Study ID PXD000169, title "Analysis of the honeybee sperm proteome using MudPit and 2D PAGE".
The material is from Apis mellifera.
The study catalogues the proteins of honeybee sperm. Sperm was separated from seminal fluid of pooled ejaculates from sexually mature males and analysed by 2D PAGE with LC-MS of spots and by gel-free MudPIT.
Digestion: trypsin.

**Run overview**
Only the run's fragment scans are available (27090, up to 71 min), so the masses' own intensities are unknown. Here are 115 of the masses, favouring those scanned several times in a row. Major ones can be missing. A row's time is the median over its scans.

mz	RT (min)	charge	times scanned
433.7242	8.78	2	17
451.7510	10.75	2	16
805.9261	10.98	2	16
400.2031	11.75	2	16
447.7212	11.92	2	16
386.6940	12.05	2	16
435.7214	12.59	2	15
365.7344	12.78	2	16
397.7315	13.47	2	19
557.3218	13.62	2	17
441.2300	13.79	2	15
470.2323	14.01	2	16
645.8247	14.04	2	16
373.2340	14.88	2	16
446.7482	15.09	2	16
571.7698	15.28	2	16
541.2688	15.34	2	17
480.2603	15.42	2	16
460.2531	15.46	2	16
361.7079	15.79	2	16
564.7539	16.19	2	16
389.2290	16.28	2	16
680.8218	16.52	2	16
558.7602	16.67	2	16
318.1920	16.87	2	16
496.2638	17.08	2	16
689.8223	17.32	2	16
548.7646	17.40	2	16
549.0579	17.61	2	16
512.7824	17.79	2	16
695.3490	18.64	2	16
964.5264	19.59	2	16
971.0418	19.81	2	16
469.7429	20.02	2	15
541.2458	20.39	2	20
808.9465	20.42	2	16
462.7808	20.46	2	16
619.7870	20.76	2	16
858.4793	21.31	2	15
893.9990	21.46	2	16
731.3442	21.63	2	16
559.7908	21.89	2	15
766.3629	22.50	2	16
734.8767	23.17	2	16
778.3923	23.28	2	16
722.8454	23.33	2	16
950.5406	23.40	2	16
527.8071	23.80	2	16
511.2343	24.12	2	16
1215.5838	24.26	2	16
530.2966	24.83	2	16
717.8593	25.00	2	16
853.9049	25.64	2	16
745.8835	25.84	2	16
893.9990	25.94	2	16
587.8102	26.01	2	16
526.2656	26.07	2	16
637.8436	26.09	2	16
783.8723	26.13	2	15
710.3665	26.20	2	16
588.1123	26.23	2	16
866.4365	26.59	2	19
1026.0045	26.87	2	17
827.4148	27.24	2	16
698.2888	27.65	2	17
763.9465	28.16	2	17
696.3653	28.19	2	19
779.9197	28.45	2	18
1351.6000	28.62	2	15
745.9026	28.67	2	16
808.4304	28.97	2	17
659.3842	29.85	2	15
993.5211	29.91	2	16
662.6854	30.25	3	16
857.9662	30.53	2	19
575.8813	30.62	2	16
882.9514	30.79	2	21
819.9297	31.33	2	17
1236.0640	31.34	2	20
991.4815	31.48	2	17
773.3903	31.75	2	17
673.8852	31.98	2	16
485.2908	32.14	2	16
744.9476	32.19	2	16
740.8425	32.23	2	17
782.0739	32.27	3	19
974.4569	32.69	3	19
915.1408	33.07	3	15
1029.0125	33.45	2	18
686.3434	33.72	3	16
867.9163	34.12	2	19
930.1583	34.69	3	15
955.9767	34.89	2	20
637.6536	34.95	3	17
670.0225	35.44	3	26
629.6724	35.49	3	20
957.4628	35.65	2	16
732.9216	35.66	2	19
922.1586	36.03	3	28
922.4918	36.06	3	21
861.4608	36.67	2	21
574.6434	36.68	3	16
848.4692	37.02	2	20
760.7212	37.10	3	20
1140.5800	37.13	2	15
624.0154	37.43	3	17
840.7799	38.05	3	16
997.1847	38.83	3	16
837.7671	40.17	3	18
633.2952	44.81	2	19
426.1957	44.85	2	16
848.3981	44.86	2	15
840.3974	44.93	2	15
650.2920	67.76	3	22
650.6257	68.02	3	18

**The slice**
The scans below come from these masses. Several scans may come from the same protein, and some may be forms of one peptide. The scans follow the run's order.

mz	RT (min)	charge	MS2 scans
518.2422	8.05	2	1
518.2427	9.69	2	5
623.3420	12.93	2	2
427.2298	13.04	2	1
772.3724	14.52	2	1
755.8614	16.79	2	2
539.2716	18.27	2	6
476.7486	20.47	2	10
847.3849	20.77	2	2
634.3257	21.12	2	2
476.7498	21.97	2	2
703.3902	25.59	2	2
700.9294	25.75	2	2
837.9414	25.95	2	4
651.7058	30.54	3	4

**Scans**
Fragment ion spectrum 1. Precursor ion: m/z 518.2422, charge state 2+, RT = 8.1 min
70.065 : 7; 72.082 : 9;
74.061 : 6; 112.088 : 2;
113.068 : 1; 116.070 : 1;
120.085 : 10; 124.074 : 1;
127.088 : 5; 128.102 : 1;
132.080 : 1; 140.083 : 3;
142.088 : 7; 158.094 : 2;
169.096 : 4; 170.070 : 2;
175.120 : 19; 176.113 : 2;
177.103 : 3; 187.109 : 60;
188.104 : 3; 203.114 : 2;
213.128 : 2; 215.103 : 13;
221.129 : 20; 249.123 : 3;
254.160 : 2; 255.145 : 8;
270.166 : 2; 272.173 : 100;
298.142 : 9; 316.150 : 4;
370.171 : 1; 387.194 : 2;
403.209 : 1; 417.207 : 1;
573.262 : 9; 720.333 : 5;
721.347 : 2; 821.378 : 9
ID: DVTFGEDPR - 99%
Fragment ions: {"imm P": 70.065, "imm V": 72.082, "imm T": 74.061, "imm R-NH3": 112.088, "y_1-NH3+": 158.094, "y_1+": 175.120, "a_2+": 187.109, "b_2+": 215.103, "TF-CO internal": 221.129, "TF internal": 249.123, "y_2-H2O+": 254.160, "y_2-NH3+": 255.145, "y_2+": 272.173, "b_3-H2O+": 298.142, "b_3+": 316.150, "y_3-NH3+": 370.171, "y_3+": 387.194, "y_5+": 573.262, "y_6+": 720.333, "y_6+ M+1": 721.347, "y_7+": 821.378}

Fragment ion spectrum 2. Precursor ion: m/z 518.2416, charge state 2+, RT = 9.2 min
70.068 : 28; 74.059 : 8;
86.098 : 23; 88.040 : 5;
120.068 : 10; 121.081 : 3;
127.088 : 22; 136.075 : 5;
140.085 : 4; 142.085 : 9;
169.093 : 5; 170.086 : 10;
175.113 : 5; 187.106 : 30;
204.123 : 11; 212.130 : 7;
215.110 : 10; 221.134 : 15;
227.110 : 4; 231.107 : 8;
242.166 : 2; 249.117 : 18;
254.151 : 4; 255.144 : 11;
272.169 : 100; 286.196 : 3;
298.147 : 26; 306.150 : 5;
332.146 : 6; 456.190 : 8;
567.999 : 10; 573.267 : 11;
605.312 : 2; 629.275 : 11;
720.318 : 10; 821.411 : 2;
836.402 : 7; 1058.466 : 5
The same precursor as scan 1. The peaks in common include scan 1's y_2+, y_5+ and y_6+.
ID: DVTFGEDPR - 99%
Fragment ions: {"imm P": 70.068, "imm T": 74.059, "a_1+": 88.040, "y_1+": 175.113, "a_2+": 187.106, "b_2+": 215.110, "y_2-NH3+": 255.144, "y_2+": 272.169, "b_3-H2O+": 298.147, "TFG internal": 306.150, "y_5+": 573.267, "y_6+": 720.318, "y_7+": 821.411}

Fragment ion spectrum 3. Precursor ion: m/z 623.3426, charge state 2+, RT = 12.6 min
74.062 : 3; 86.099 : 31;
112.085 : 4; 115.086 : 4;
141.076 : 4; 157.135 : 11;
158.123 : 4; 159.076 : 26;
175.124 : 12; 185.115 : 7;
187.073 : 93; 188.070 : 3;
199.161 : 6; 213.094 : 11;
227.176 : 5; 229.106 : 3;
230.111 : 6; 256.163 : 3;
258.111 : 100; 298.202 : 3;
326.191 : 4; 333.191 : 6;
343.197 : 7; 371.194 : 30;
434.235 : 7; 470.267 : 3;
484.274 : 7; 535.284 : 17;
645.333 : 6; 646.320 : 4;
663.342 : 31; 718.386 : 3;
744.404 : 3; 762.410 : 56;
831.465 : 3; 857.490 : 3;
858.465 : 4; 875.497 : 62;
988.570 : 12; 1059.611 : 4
ID: ADIAISRTATAR - 45%
Fragment ions: {"imm T": 74.062, "imm L/I": 86.099, "imm R-NH3": 112.085, "a_2+": 159.076, "y_1+": 175.124, "b_2+": 187.073, "a_4+": 343.197, "b_4+": 371.194, "b_5+": 484.274, "y_7-H2O+": 744.404, "y_7+": 762.410, "y_8-H2O+": 857.490, "y_8-NH3+": 858.465, "y_8+": 875.497, "y_10+": 1059.611}

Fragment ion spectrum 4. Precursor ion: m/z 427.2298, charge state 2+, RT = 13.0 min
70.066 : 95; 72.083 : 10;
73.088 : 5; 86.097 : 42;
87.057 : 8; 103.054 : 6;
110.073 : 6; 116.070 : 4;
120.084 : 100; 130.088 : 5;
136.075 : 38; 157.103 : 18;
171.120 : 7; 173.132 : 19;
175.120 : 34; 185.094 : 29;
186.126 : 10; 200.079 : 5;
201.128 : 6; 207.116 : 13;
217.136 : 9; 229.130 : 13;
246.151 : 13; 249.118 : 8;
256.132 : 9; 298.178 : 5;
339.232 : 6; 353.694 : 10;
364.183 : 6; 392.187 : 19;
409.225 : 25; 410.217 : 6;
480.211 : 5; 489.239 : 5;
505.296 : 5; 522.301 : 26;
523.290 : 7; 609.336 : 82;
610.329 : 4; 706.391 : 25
ID: FPSIYAR - 99%
Fragment ions: {"imm P": 70.066, "imm L/I": 86.097, "a_1+": 120.084, "imm Y": 136.075, "SI-CO internal": 173.132, "y_1+": 175.120, "PS internal": 185.094, "SI internal": 201.128, "a_2+": 217.136, "y_2-NH3+": 229.130, "y_2+": 246.151, "PSI internal": 298.178, "y_6++": 353.694, "SIY internal": 364.183, "y_3-NH3+": 392.187, "y_3+": 409.225, "y_4-NH3+": 505.296, "y_4+": 522.301, "y_5+": 609.336, "y_5+ M+1": 610.329, "y_6+": 706.391}

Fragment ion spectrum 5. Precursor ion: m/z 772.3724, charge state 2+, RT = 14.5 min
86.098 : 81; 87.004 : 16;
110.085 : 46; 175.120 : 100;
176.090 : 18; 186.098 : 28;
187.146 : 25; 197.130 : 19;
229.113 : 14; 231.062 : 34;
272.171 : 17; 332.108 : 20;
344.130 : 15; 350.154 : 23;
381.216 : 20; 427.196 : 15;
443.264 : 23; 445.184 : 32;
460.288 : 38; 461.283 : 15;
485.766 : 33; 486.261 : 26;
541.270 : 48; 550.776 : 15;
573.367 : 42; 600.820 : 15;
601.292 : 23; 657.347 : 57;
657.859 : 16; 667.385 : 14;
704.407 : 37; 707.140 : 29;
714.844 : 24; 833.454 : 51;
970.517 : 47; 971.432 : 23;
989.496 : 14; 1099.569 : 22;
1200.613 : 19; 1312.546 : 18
ID: DDITEHEMITIAR - 99%
Fragment ions: {"imm L/I": 86.098, "y_1+": 175.120, "b_2+": 231.062, "b_4-H2O+": 427.196, "y_4-NH3+": 443.264, "b_4+": 445.184, "y_4+": 460.288, "y_4+ M+1": 461.283, "y_8++": 485.766, "y_8++ M+1": 486.261, "y_9-H2O++": 541.270, "y_5+": 573.367, "y_10++": 600.820, "y_11++": 657.347, "y_11++ M+1": 657.859, "y_6+": 704.407, "y_12++": 714.844, "y_7+": 833.454, "y_8+": 970.517, "y_9+": 1099.569, "y_10+": 1200.613}

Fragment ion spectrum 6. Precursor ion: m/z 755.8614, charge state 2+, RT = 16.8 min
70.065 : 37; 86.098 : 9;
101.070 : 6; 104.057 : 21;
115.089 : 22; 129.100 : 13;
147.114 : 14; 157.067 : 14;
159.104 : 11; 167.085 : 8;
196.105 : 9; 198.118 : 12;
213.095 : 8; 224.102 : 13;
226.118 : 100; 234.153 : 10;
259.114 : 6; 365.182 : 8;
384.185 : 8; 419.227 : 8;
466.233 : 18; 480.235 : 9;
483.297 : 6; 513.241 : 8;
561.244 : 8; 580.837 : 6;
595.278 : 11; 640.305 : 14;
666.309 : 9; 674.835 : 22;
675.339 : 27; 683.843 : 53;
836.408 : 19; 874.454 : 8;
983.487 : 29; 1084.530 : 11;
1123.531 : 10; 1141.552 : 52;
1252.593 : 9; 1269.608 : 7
ID: GSPQGTFLQETMSK - 99%
Fragment ions: {"imm P": 70.065, "imm L/I": 86.098, "imm Q": 101.070, "y_1-H2O+": 129.100, "y_1+": 147.114, "b_3-H2O+": 224.102, "PQ internal": 226.118, "y_3+": 365.182, "PQGT internal": 384.185, "GTFL internal": 419.227, "y_4+": 466.233, "y_5+": 595.278, "y_12-H2O++": 674.835, "y_12-NH3++": 675.339, "y_12++": 683.843, "y_7+": 836.408, "y_8+": 983.487, "y_9+": 1084.530, "y_10-H2O+": 1123.531, "y_10+": 1141.552, "y_11-NH3+": 1252.593, "y_11+": 1269.608}

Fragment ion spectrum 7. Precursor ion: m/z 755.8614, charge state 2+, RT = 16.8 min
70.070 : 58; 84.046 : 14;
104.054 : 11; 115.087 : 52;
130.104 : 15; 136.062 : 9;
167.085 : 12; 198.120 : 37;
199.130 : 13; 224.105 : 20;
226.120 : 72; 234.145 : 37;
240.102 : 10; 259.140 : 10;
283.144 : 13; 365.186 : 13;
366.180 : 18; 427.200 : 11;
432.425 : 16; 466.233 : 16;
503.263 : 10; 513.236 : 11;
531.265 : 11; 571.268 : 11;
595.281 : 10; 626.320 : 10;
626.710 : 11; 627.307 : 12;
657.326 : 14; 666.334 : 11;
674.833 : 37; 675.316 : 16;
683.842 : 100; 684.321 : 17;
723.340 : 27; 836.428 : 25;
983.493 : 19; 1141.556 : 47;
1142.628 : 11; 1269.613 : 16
The same precursor as scan 6 and at about the same time. Recurring here: scan 6's y_3+, y_4+, y_5+, y_7+, y_8+, y_10+, y_11+ and y_12++.
ID: GSPQGTFLQETMSK - 99%
Fragment ions: {"imm E-H2O": 84.046, "imm M": 104.054, "b_3-H2O+": 224.105, "PQ internal": 226.120, "y_2+": 234.145, "PQG internal": 283.144, "y_3+": 365.186, "b_5+": 427.200, "y_4+": 466.233, "PQGTF internal": 531.265, "y_5+": 595.281, "y_11-H2O++": 626.320, "y_12-H2O++": 674.833, "b_7+": 675.316, "y_12++": 683.842, "y_6+": 723.340, "y_7+": 836.428, "y_8+": 983.493, "y_10+": 1141.556, "y_11+": 1269.613}

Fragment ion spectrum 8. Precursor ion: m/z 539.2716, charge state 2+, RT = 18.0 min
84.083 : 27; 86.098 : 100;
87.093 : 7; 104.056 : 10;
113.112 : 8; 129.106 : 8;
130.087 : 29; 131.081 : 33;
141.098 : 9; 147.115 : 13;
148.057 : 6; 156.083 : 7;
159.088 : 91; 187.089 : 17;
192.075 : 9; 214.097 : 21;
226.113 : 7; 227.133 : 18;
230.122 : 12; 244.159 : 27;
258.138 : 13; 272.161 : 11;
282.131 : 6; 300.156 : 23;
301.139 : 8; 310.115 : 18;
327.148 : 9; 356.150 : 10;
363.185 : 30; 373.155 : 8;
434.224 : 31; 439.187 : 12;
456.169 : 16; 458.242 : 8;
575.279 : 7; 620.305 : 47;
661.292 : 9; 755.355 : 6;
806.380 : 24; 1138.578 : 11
ID: SALWWASEK - 99%
Fragment ions: {"imm K-NH3": 84.083, "imm L/I": 86.098, "y_1-H2O+": 129.106, "y_1-NH3+": 130.087, "a_2+": 131.081, "y_1+": 147.115, "b_3+": 272.161, "y_3+": 363.185, "y_4+": 434.224, "b_4+": 458.242, "y_5+": 620.305, "y_6+": 806.380}

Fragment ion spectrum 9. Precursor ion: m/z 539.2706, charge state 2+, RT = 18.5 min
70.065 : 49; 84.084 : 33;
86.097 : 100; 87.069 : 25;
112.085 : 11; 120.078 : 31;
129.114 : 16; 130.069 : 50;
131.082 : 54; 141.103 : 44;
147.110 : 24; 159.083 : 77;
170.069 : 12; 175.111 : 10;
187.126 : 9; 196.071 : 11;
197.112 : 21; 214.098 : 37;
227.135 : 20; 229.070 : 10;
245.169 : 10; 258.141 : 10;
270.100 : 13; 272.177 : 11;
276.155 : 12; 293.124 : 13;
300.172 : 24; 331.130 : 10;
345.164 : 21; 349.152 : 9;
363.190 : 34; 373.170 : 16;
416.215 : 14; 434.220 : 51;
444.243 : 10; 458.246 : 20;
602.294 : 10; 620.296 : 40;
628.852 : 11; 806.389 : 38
Same precursor as scan 8 and at about the same time. Recurring here: scan 8's b_4+, y_1+, y_3+, y_4+, y_5+ and y_6+.
ID: SALWWASEK - 99%
Fragment ions: {"imm L/I": 86.097, "a_2+": 131.082, "y_1+": 147.110, "y_2-H2O+": 258.141, "LW-CO internal": 272.177, "y_2+": 276.155, "LW internal": 300.172, "y_3-H2O+": 345.164, "y_3+": 363.190, "WW internal": 373.170, "y_4-H2O+": 416.215, "y_4+": 434.220, "b_4+": 458.246, "y_5-H2O+": 602.294, "y_5+": 620.296, "y_6+": 806.389}

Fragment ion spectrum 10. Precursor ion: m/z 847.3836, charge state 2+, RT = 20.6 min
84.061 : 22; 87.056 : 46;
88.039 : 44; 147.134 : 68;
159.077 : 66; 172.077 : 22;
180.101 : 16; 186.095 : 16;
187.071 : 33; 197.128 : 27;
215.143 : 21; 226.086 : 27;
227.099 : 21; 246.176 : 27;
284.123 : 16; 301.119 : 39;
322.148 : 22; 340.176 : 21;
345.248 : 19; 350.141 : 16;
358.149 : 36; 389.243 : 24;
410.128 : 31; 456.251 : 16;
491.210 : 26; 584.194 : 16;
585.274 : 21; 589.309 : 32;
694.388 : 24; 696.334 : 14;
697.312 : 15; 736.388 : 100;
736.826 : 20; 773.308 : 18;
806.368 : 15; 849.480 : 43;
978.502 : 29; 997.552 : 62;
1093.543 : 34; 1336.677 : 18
ID: DANGNEDEIFDEVVK - 99%
Fragment ions: {"imm N": 87.056, "a_1+": 88.039, "a_2+": 159.077, "b_2+": 187.071, "y_2+": 246.176, "b_3+": 301.119, "y_3+": 345.248, "b_4+": 358.149, "FDEV internal": 491.210, "b_6-NH3+": 584.194, "y_5+": 589.309, "y_12++": 697.312, "y_6+": 736.388, "y_7+": 849.480, "y_8+": 978.502, "y_9+": 1093.543, "y_11+": 1336.677}

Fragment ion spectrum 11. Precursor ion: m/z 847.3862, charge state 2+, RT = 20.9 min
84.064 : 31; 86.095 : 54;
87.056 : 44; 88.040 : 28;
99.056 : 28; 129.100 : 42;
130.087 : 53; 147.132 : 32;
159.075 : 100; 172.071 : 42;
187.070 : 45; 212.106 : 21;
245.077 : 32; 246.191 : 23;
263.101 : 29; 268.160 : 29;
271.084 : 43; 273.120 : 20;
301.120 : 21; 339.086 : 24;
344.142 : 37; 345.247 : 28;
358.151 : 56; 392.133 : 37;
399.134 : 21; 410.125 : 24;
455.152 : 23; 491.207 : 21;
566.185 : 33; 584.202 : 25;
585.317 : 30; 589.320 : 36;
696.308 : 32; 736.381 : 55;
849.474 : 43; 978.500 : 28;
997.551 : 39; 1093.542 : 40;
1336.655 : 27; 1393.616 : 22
Same precursor as scan 10 and at about the same time. The peaks in common include that scan's b_3+, y_3+, y_5+, y_6+, y_7+, y_8+, y_9+ and y_11+.
ID: DANGNEDEIFDEVVK - 90%
Fragment ions: {"imm L/I": 86.095, "imm N": 87.056, "a_1+": 88.040, "y_1-H2O+": 129.100, "y_1-NH3+": 130.087, "a_2+": 159.075, "NG internal": 172.071, "b_2+": 187.070, "ED internal": 245.077, "FD internal": 263.101, "a_3+": 273.120, "b_3+": 301.120, "DEV internal": 344.142, "y_3+": 345.247, "b_5-NH3+": 455.152, "FDEV internal": 491.207, "b_6-NH3+": 584.202, "y_5+": 589.320, "y_6+": 736.381, "y_7+": 849.474, "y_8+": 978.500, "y_9+": 1093.542, "y_11+": 1336.655, "y_12+": 1393.616}

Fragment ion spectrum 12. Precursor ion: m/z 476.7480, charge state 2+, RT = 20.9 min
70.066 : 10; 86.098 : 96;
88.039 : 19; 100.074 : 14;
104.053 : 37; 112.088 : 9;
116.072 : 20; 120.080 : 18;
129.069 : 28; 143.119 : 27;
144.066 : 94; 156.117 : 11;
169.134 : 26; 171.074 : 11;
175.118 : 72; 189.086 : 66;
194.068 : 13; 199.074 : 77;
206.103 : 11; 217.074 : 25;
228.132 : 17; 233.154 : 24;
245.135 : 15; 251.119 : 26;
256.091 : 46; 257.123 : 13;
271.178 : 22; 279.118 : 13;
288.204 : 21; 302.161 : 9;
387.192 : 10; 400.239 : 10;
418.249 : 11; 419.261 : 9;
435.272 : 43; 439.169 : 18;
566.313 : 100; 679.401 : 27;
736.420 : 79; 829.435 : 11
ID: DTGLMFLR - 99%
Fragment ions: {"imm L/I": 86.098, "a_1+": 88.039, "imm M": 104.053, "imm R-NH3": 112.088, "imm F": 120.080, "y_1+": 175.118, "a_2+": 189.086, "b_2-H2O+": 199.074, "LM internal": 245.135, "MF-CO internal": 251.119, "b_3-H2O+": 256.091, "y_2-NH3+": 271.178, "MF internal": 279.118, "y_2+": 288.204, "b_4+": 387.192, "y_3-NH3+": 418.249, "y_3+": 435.272, "y_4+": 566.313, "y_5+": 679.401, "y_6+": 736.420}

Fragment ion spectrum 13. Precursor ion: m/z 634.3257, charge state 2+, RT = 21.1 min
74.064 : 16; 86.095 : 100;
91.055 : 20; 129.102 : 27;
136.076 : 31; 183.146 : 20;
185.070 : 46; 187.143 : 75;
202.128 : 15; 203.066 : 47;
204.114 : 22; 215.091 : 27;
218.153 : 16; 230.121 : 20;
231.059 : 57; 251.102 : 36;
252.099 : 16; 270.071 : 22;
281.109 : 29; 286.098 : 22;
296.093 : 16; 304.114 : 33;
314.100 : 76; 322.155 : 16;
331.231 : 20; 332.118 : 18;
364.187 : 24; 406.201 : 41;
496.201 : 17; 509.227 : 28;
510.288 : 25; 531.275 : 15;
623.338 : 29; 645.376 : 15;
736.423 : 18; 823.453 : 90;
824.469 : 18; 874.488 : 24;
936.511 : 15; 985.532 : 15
ID: DDTISIYELAK - 99%
Fragment ions: {"imm L/I": 86.095, "y_1-H2O+": 129.102, "imm Y": 136.076, "a_2+": 203.066, "y_2+": 218.153, "b_2+": 231.059, "a_3+": 304.114, "b_3-H2O+": 314.100, "y_3+": 331.231, "b_3+": 332.118, "SIY internal": 364.187, "IYE internal": 406.201, "y_9-H2O++": 510.288, "y_5+": 623.338, "y_6+": 736.423, "y_7+": 823.453, "y_7+ M+1": 824.469, "y_8+": 936.511}

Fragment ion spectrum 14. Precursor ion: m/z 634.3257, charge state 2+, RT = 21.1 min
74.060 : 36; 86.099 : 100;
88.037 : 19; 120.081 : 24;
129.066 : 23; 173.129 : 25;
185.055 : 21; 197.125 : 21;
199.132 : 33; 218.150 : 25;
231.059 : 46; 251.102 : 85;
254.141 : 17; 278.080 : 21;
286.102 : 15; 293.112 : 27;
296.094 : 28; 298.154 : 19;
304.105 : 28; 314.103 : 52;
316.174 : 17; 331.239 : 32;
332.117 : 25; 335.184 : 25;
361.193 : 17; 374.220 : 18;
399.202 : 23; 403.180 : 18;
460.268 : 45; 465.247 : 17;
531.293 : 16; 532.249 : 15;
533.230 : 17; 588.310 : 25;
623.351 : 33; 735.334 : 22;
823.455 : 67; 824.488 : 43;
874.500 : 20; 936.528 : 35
Same precursor as scan 13 and at about the same time. Recurring here: that scan's b_2+, b_3+, y_2+, y_3+, y_5+, y_7+ and y_8+.
ID: DDTISIYELAK - 99%
Fragment ions: {"imm T": 74.060, "imm L/I": 86.099, "a_1+": 88.037, "y_2+": 218.150, "b_2+": 231.059, "YE internal": 293.112, "a_3+": 304.105, "b_3-H2O+": 314.103, "y_3+": 331.239, "b_3+": 332.117, "y_4+": 460.268, "y_5+": 623.351, "y_7+": 823.455, "y_8+": 936.528}

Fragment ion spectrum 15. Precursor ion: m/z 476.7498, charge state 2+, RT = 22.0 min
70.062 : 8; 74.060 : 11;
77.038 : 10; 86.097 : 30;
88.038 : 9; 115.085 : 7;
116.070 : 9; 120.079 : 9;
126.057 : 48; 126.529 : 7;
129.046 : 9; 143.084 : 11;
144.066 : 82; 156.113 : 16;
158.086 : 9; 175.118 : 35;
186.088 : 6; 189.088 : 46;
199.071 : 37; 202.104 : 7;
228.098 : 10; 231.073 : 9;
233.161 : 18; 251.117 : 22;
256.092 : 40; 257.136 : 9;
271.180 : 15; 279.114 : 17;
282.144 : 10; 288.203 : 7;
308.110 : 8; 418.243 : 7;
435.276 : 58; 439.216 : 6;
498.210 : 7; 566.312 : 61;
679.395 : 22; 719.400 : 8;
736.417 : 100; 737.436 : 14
Same precursor as scan 12. Recurring here: scan 12's y_1+, y_2+, y_3+, y_4+, y_5+ and y_6+.
ID: DTGLMFLR - 99%
Fragment ions: {"imm T": 74.060, "imm L/I": 86.097, "a_1+": 88.038, "imm F": 120.079, "y_1+": 175.118, "a_2+": 189.088, "b_2-H2O+": 199.071, "MF-CO internal": 251.117, "b_3-H2O+": 256.092, "MF internal": 279.114, "y_2+": 288.203, "y_3-NH3+": 418.243, "y_3+": 435.276, "y_4+": 566.312, "y_5+": 679.395, "y_6+": 736.417}

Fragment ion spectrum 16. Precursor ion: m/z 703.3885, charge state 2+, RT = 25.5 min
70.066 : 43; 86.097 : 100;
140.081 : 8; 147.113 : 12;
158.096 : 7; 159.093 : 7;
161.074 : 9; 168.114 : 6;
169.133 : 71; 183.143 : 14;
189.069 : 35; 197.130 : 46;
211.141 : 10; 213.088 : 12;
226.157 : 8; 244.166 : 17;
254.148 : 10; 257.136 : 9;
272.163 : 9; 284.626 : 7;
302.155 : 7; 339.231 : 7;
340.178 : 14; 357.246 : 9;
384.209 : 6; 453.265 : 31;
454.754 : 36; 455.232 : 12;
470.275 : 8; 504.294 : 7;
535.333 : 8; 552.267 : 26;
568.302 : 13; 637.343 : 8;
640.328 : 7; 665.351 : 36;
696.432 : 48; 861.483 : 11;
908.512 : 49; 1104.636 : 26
ID: MGIPVPDPIEIPK - 99%
Fragment ions: {"imm P": 70.066, "imm L/I": 86.097, "y_1+": 147.113, "a_2+": 161.074, "PV-CO internal": 169.133, "b_2+": 189.069, "PV internal": 197.130, "IP internal": 211.141, "PD internal": 213.088, "y_2-H2O+": 226.157, "y_2+": 244.166, "b_3+": 302.155, "y_3+": 357.246, "PIEI internal": 453.265, "y_8++": 454.754, "y_9++": 504.294, "PDPIE internal": 552.267, "PDPIEI internal": 665.351, "y_6+": 696.432, "y_8+": 908.512, "y_10+": 1104.636}

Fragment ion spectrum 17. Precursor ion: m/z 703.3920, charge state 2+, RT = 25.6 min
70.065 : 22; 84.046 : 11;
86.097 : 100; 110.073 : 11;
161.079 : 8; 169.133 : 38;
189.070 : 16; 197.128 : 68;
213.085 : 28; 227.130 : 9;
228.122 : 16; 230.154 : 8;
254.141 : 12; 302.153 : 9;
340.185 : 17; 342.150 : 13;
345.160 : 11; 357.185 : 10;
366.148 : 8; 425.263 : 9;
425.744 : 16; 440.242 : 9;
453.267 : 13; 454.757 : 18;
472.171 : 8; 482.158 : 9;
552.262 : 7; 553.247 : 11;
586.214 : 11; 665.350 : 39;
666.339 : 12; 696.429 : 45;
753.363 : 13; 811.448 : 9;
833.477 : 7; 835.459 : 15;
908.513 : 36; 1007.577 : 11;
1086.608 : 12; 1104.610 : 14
The same precursor as scan 16 and at about the same time. Shared peaks include that scan's b_2+, b_3+, y_6+, y_8+ and y_8++.
ID: MGIPVPDPIEIPK - 99%
Fragment ions: {"imm P": 70.065, "imm E-H2O": 84.046, "imm L/I": 86.097, "a_2+": 161.079, "PV-CO internal": 169.133, "b_2+": 189.070, "PV internal": 197.128, "PD internal": 213.085, "b_3+": 302.153, "PIE internal": 340.185, "PIEI internal": 453.267, "y_8++": 454.757, "PDPIE internal": 552.262, "PDPIEI internal": 665.350, "y_6+": 696.429, "y_7+": 811.448, "y_8+": 908.513, "y_9+": 1007.577, "y_10-H2O+": 1086.608, "y_10+": 1104.610}

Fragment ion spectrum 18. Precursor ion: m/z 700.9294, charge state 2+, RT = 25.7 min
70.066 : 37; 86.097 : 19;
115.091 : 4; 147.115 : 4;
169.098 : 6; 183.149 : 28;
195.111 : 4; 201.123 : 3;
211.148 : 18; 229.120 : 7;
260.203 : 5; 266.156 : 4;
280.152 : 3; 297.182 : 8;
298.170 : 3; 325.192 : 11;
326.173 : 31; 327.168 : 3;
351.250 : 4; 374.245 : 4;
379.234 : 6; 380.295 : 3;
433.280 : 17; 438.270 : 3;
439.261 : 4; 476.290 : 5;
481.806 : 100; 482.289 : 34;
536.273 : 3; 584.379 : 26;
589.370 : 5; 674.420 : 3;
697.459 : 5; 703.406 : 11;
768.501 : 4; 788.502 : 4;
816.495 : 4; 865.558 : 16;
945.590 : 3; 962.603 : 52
ID: IDPLPPALPINIK - 99%
Fragment ions: {"imm P": 70.066, "imm L/I": 86.097, "y_1+": 147.115, "PA internal": 169.098, "PL-CO internal": 183.149, "PP internal": 195.111, "a_2+": 201.123, "PL internal": 211.148, "b_2+": 229.120, "y_2+": 260.203, "PPA internal": 266.156, "a_3+": 298.170, "PIN internal": 325.192, "b_3+": 326.173, "y_3+": 374.245, "LPPA internal": 379.234, "y_8++": 433.280, "LPIN internal": 438.270, "b_4+": 439.261, "PLPPA internal": 476.290, "y_9++": 481.806, "y_5+": 584.379, "PLPPAL internal": 589.370, "y_6+": 697.459, "y_7+": 768.501, "y_8+": 865.558, "y_9-NH3+": 945.590, "y_9+": 962.603}

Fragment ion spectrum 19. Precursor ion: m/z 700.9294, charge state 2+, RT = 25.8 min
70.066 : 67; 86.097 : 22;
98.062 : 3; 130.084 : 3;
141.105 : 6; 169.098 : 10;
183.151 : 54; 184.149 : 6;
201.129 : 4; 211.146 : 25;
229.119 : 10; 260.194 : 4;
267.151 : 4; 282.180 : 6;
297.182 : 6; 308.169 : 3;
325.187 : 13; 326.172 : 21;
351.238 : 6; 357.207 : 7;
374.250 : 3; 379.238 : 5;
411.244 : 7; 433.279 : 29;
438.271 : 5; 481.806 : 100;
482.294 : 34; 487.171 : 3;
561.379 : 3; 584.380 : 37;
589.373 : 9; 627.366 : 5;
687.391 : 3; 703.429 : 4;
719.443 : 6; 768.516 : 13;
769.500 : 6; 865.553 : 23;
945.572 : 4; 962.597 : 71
The same precursor as scan 18 and at about the same time. Recurring here: that scan's b_2+, b_3+, y_5+, y_8+, y_8++, y_9+ and y_9++.
ID: IDPLPPALPINIK - 99%
Fragment ions: {"imm P": 70.066, "imm L/I": 86.097, "y_1-NH3+": 130.084, "PA-CO internal": 141.105, "PA internal": 169.098, "PL-CO internal": 183.151, "PL internal": 211.146, "b_2+": 229.119, "y_2+": 260.194, "PAL internal": 282.180, "PIN internal": 325.187, "b_3+": 326.172, "y_3-NH3+": 357.207, "LPPA internal": 379.238, "y_8++": 433.279, "LPIN internal": 438.271, "y_9++": 481.806, "y_5+": 584.380, "PLPPAL internal": 589.373, "y_8+": 865.553, "y_9-NH3+": 945.572, "y_9+": 962.597}

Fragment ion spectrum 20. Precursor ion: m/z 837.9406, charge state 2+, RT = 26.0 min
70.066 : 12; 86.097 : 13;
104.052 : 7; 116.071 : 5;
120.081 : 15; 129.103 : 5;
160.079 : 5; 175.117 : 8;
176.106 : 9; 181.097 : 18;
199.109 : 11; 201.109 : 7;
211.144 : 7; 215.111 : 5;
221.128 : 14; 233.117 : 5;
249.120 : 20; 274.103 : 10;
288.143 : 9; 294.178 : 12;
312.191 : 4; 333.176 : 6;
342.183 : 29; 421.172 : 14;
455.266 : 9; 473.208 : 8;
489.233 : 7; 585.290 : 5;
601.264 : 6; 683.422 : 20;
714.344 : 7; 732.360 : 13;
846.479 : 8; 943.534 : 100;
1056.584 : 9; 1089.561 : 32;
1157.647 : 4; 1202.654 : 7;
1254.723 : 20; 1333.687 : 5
ID: MPIMLPNQEIFVSR - 90%
Fragment ions: {"imm P": 70.066, "imm L/I": 86.097, "imm M": 104.052, "imm F": 120.081, "y_1+": 175.117, "a_2+": 201.109, "b_3+": 342.183, "PIML internal": 455.266, "y_9+": 1089.561, "y_10+": 1202.654, "y_11+": 1333.687}

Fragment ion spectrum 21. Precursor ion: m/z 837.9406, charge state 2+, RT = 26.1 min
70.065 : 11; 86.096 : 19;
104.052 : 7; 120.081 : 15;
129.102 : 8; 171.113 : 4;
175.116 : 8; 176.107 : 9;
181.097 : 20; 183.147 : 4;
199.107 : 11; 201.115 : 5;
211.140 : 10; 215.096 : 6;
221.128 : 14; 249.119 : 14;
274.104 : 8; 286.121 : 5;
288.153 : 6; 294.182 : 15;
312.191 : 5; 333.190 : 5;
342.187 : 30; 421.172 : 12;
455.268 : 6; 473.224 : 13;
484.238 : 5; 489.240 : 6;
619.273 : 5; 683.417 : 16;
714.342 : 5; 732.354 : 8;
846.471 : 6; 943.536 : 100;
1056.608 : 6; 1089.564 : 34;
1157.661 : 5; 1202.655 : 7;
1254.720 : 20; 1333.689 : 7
The same precursor as scan 20 and at about the same time. Shared peaks include scan 20's b_3+, y_1+, y_9+, y_10+ and y_11+.
ID: MPIMLPNQEIFVSR - 90%
Fragment ions: {"imm P": 70.065, "imm L/I": 86.096, "imm M": 104.052, "imm F": 120.081, "y_1+": 175.116, "b_3+": 342.187, "PIML internal": 455.268, "b_4+": 473.224, "y_9+": 1089.564, "y_10+": 1202.655, "y_11+": 1333.689}

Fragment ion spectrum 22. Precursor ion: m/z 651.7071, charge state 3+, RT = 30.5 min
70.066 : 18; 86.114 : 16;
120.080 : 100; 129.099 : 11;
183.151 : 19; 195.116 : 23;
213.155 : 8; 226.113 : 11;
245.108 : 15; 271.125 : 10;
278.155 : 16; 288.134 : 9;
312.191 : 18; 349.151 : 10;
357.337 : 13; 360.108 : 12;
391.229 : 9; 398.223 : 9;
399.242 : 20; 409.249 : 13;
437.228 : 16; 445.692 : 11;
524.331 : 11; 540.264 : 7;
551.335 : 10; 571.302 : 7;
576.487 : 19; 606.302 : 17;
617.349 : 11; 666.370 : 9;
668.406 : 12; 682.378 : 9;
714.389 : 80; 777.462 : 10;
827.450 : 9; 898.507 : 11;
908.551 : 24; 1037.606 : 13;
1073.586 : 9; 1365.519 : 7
ID: VIDKIEPLFALPPELMK - 99%
Fragment ions: {"imm P": 70.066, "imm F": 120.080, "y_1-H2O+": 129.099, "PP internal": 195.116, "b_2+": 213.155, "y_2+": 278.155, "y_3+": 391.229, "b_7++": 398.223, "b_5-H2O+": 551.335, "y_10-NH3++": 571.302, "y_5+": 617.349, "y_6+": 714.389, "b_7-H2O+": 777.462, "y_7+": 827.450, "y_8+": 898.507, "b_8+": 908.551, "b_9-H2O+": 1037.606}

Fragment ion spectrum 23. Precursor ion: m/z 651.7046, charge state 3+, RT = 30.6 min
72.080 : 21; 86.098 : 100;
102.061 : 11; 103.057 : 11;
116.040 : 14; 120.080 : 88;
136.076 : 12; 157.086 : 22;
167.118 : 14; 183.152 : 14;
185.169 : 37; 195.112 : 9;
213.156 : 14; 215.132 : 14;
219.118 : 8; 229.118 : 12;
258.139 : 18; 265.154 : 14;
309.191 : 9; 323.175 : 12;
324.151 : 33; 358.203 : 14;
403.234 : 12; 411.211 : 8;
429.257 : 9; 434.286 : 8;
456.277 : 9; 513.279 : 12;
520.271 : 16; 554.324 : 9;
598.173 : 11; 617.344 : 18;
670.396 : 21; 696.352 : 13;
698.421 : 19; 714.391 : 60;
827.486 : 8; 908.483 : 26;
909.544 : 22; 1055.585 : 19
The same precursor as scan 22 and at about the same time. Shared peaks include that scan's b_2+, y_5+ and y_6+.
ID: VIDKIEPLFALPPELMK - 99%
Fragment ions: {"imm V": 72.080, "imm L/I": 86.098, "imm F": 120.080, "PP-CO internal": 167.118, "a_2+": 185.169, "PP internal": 195.112, "b_2+": 213.156, "ID internal": 229.118, "PPE internal": 324.151, "b_4+": 456.277, "y_4+": 520.271, "y_5+": 617.344, "y_6-H2O+": 696.352, "b_6+": 698.421, "y_6+": 714.391, "y_7+": 827.486, "b_9+": 1055.585}

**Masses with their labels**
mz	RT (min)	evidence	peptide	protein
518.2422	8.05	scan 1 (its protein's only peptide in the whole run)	DVTFGEDPR	Cytochrome c oxidase subunit 6B1 (A0A7M7GY05) (rests on one peptide)
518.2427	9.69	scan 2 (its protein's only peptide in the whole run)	DVTFGEDPR	Cytochrome c oxidase subunit 6B1 (A0A7M7GY05) (rests on one peptide)
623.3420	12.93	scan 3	ADIAISRTATAR (only a guess)	Junctophilin-1 isoform X1 (A0A7M7GTS8), if the peptide is right
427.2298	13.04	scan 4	FPSIYAR	EF-hand domain-containing family member C2 (A0A7M7R7W9)
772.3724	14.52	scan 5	DDITEHEMITIAR	EF-hand domain-containing family member C2 (A0A7M7R7W9)
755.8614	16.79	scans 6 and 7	GSPQGTFLQETMSK	Adenylate kinase 1 (A0A7M6UVQ5)
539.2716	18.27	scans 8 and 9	SALWWASEK	EF-hand domain-containing family member C2 (A0A7M7R7W9)
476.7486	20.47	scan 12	DTGLMFLR	EF-hand domain-containing family member C2 (A0A7M7R7W9)
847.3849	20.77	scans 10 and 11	DANGNEDEIFDEVVK	Adenylate kinase 1 (A0A7M6UVQ5)
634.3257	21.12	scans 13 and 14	DDTISIYELAK	EF-hand domain-containing family member C2 (A0A7M7R7W9)
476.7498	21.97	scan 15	DTGLMFLR	EF-hand domain-containing family member C2 (A0A7M7R7W9)
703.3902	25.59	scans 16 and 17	MGIPVPDPIEIPK	EF-hand domain-containing family member C2 (A0A7M7R7W9)
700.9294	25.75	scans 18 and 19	IDPLPPALPINIK	EF-hand domain-containing family member C2 (A0A7M7R7W9)
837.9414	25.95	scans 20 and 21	MPIMLPNQEIFVSR	EF-hand domain-containing family member C2 (A0A7M7R7W9)
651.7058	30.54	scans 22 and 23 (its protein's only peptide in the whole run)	VIDKIEPLFALPPELMK	Dynein heavy chain 7, axonemal-like (A0A7M7SR09) (rests on one peptide)

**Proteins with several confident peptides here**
- Scans 4, 5, 8, 9, 12, 13, 14, 15, 16, 17, 18, 19, 20 and 21: 8 peptides of EF-hand domain-containing family member C2 (412641, A0A7M7R7W9). These scans cover residues 52-58, 176-188, 265-272, 452-462, 476-489, 588-600 and 699-720 of its 754 residues.
- Scans 6, 7, 10 and 11: 2 peptides of Adenylate kinase 1 (412632, A0A7M6UVQ5). These scans cover residues 43-56 and 169-183 of its 192 residues.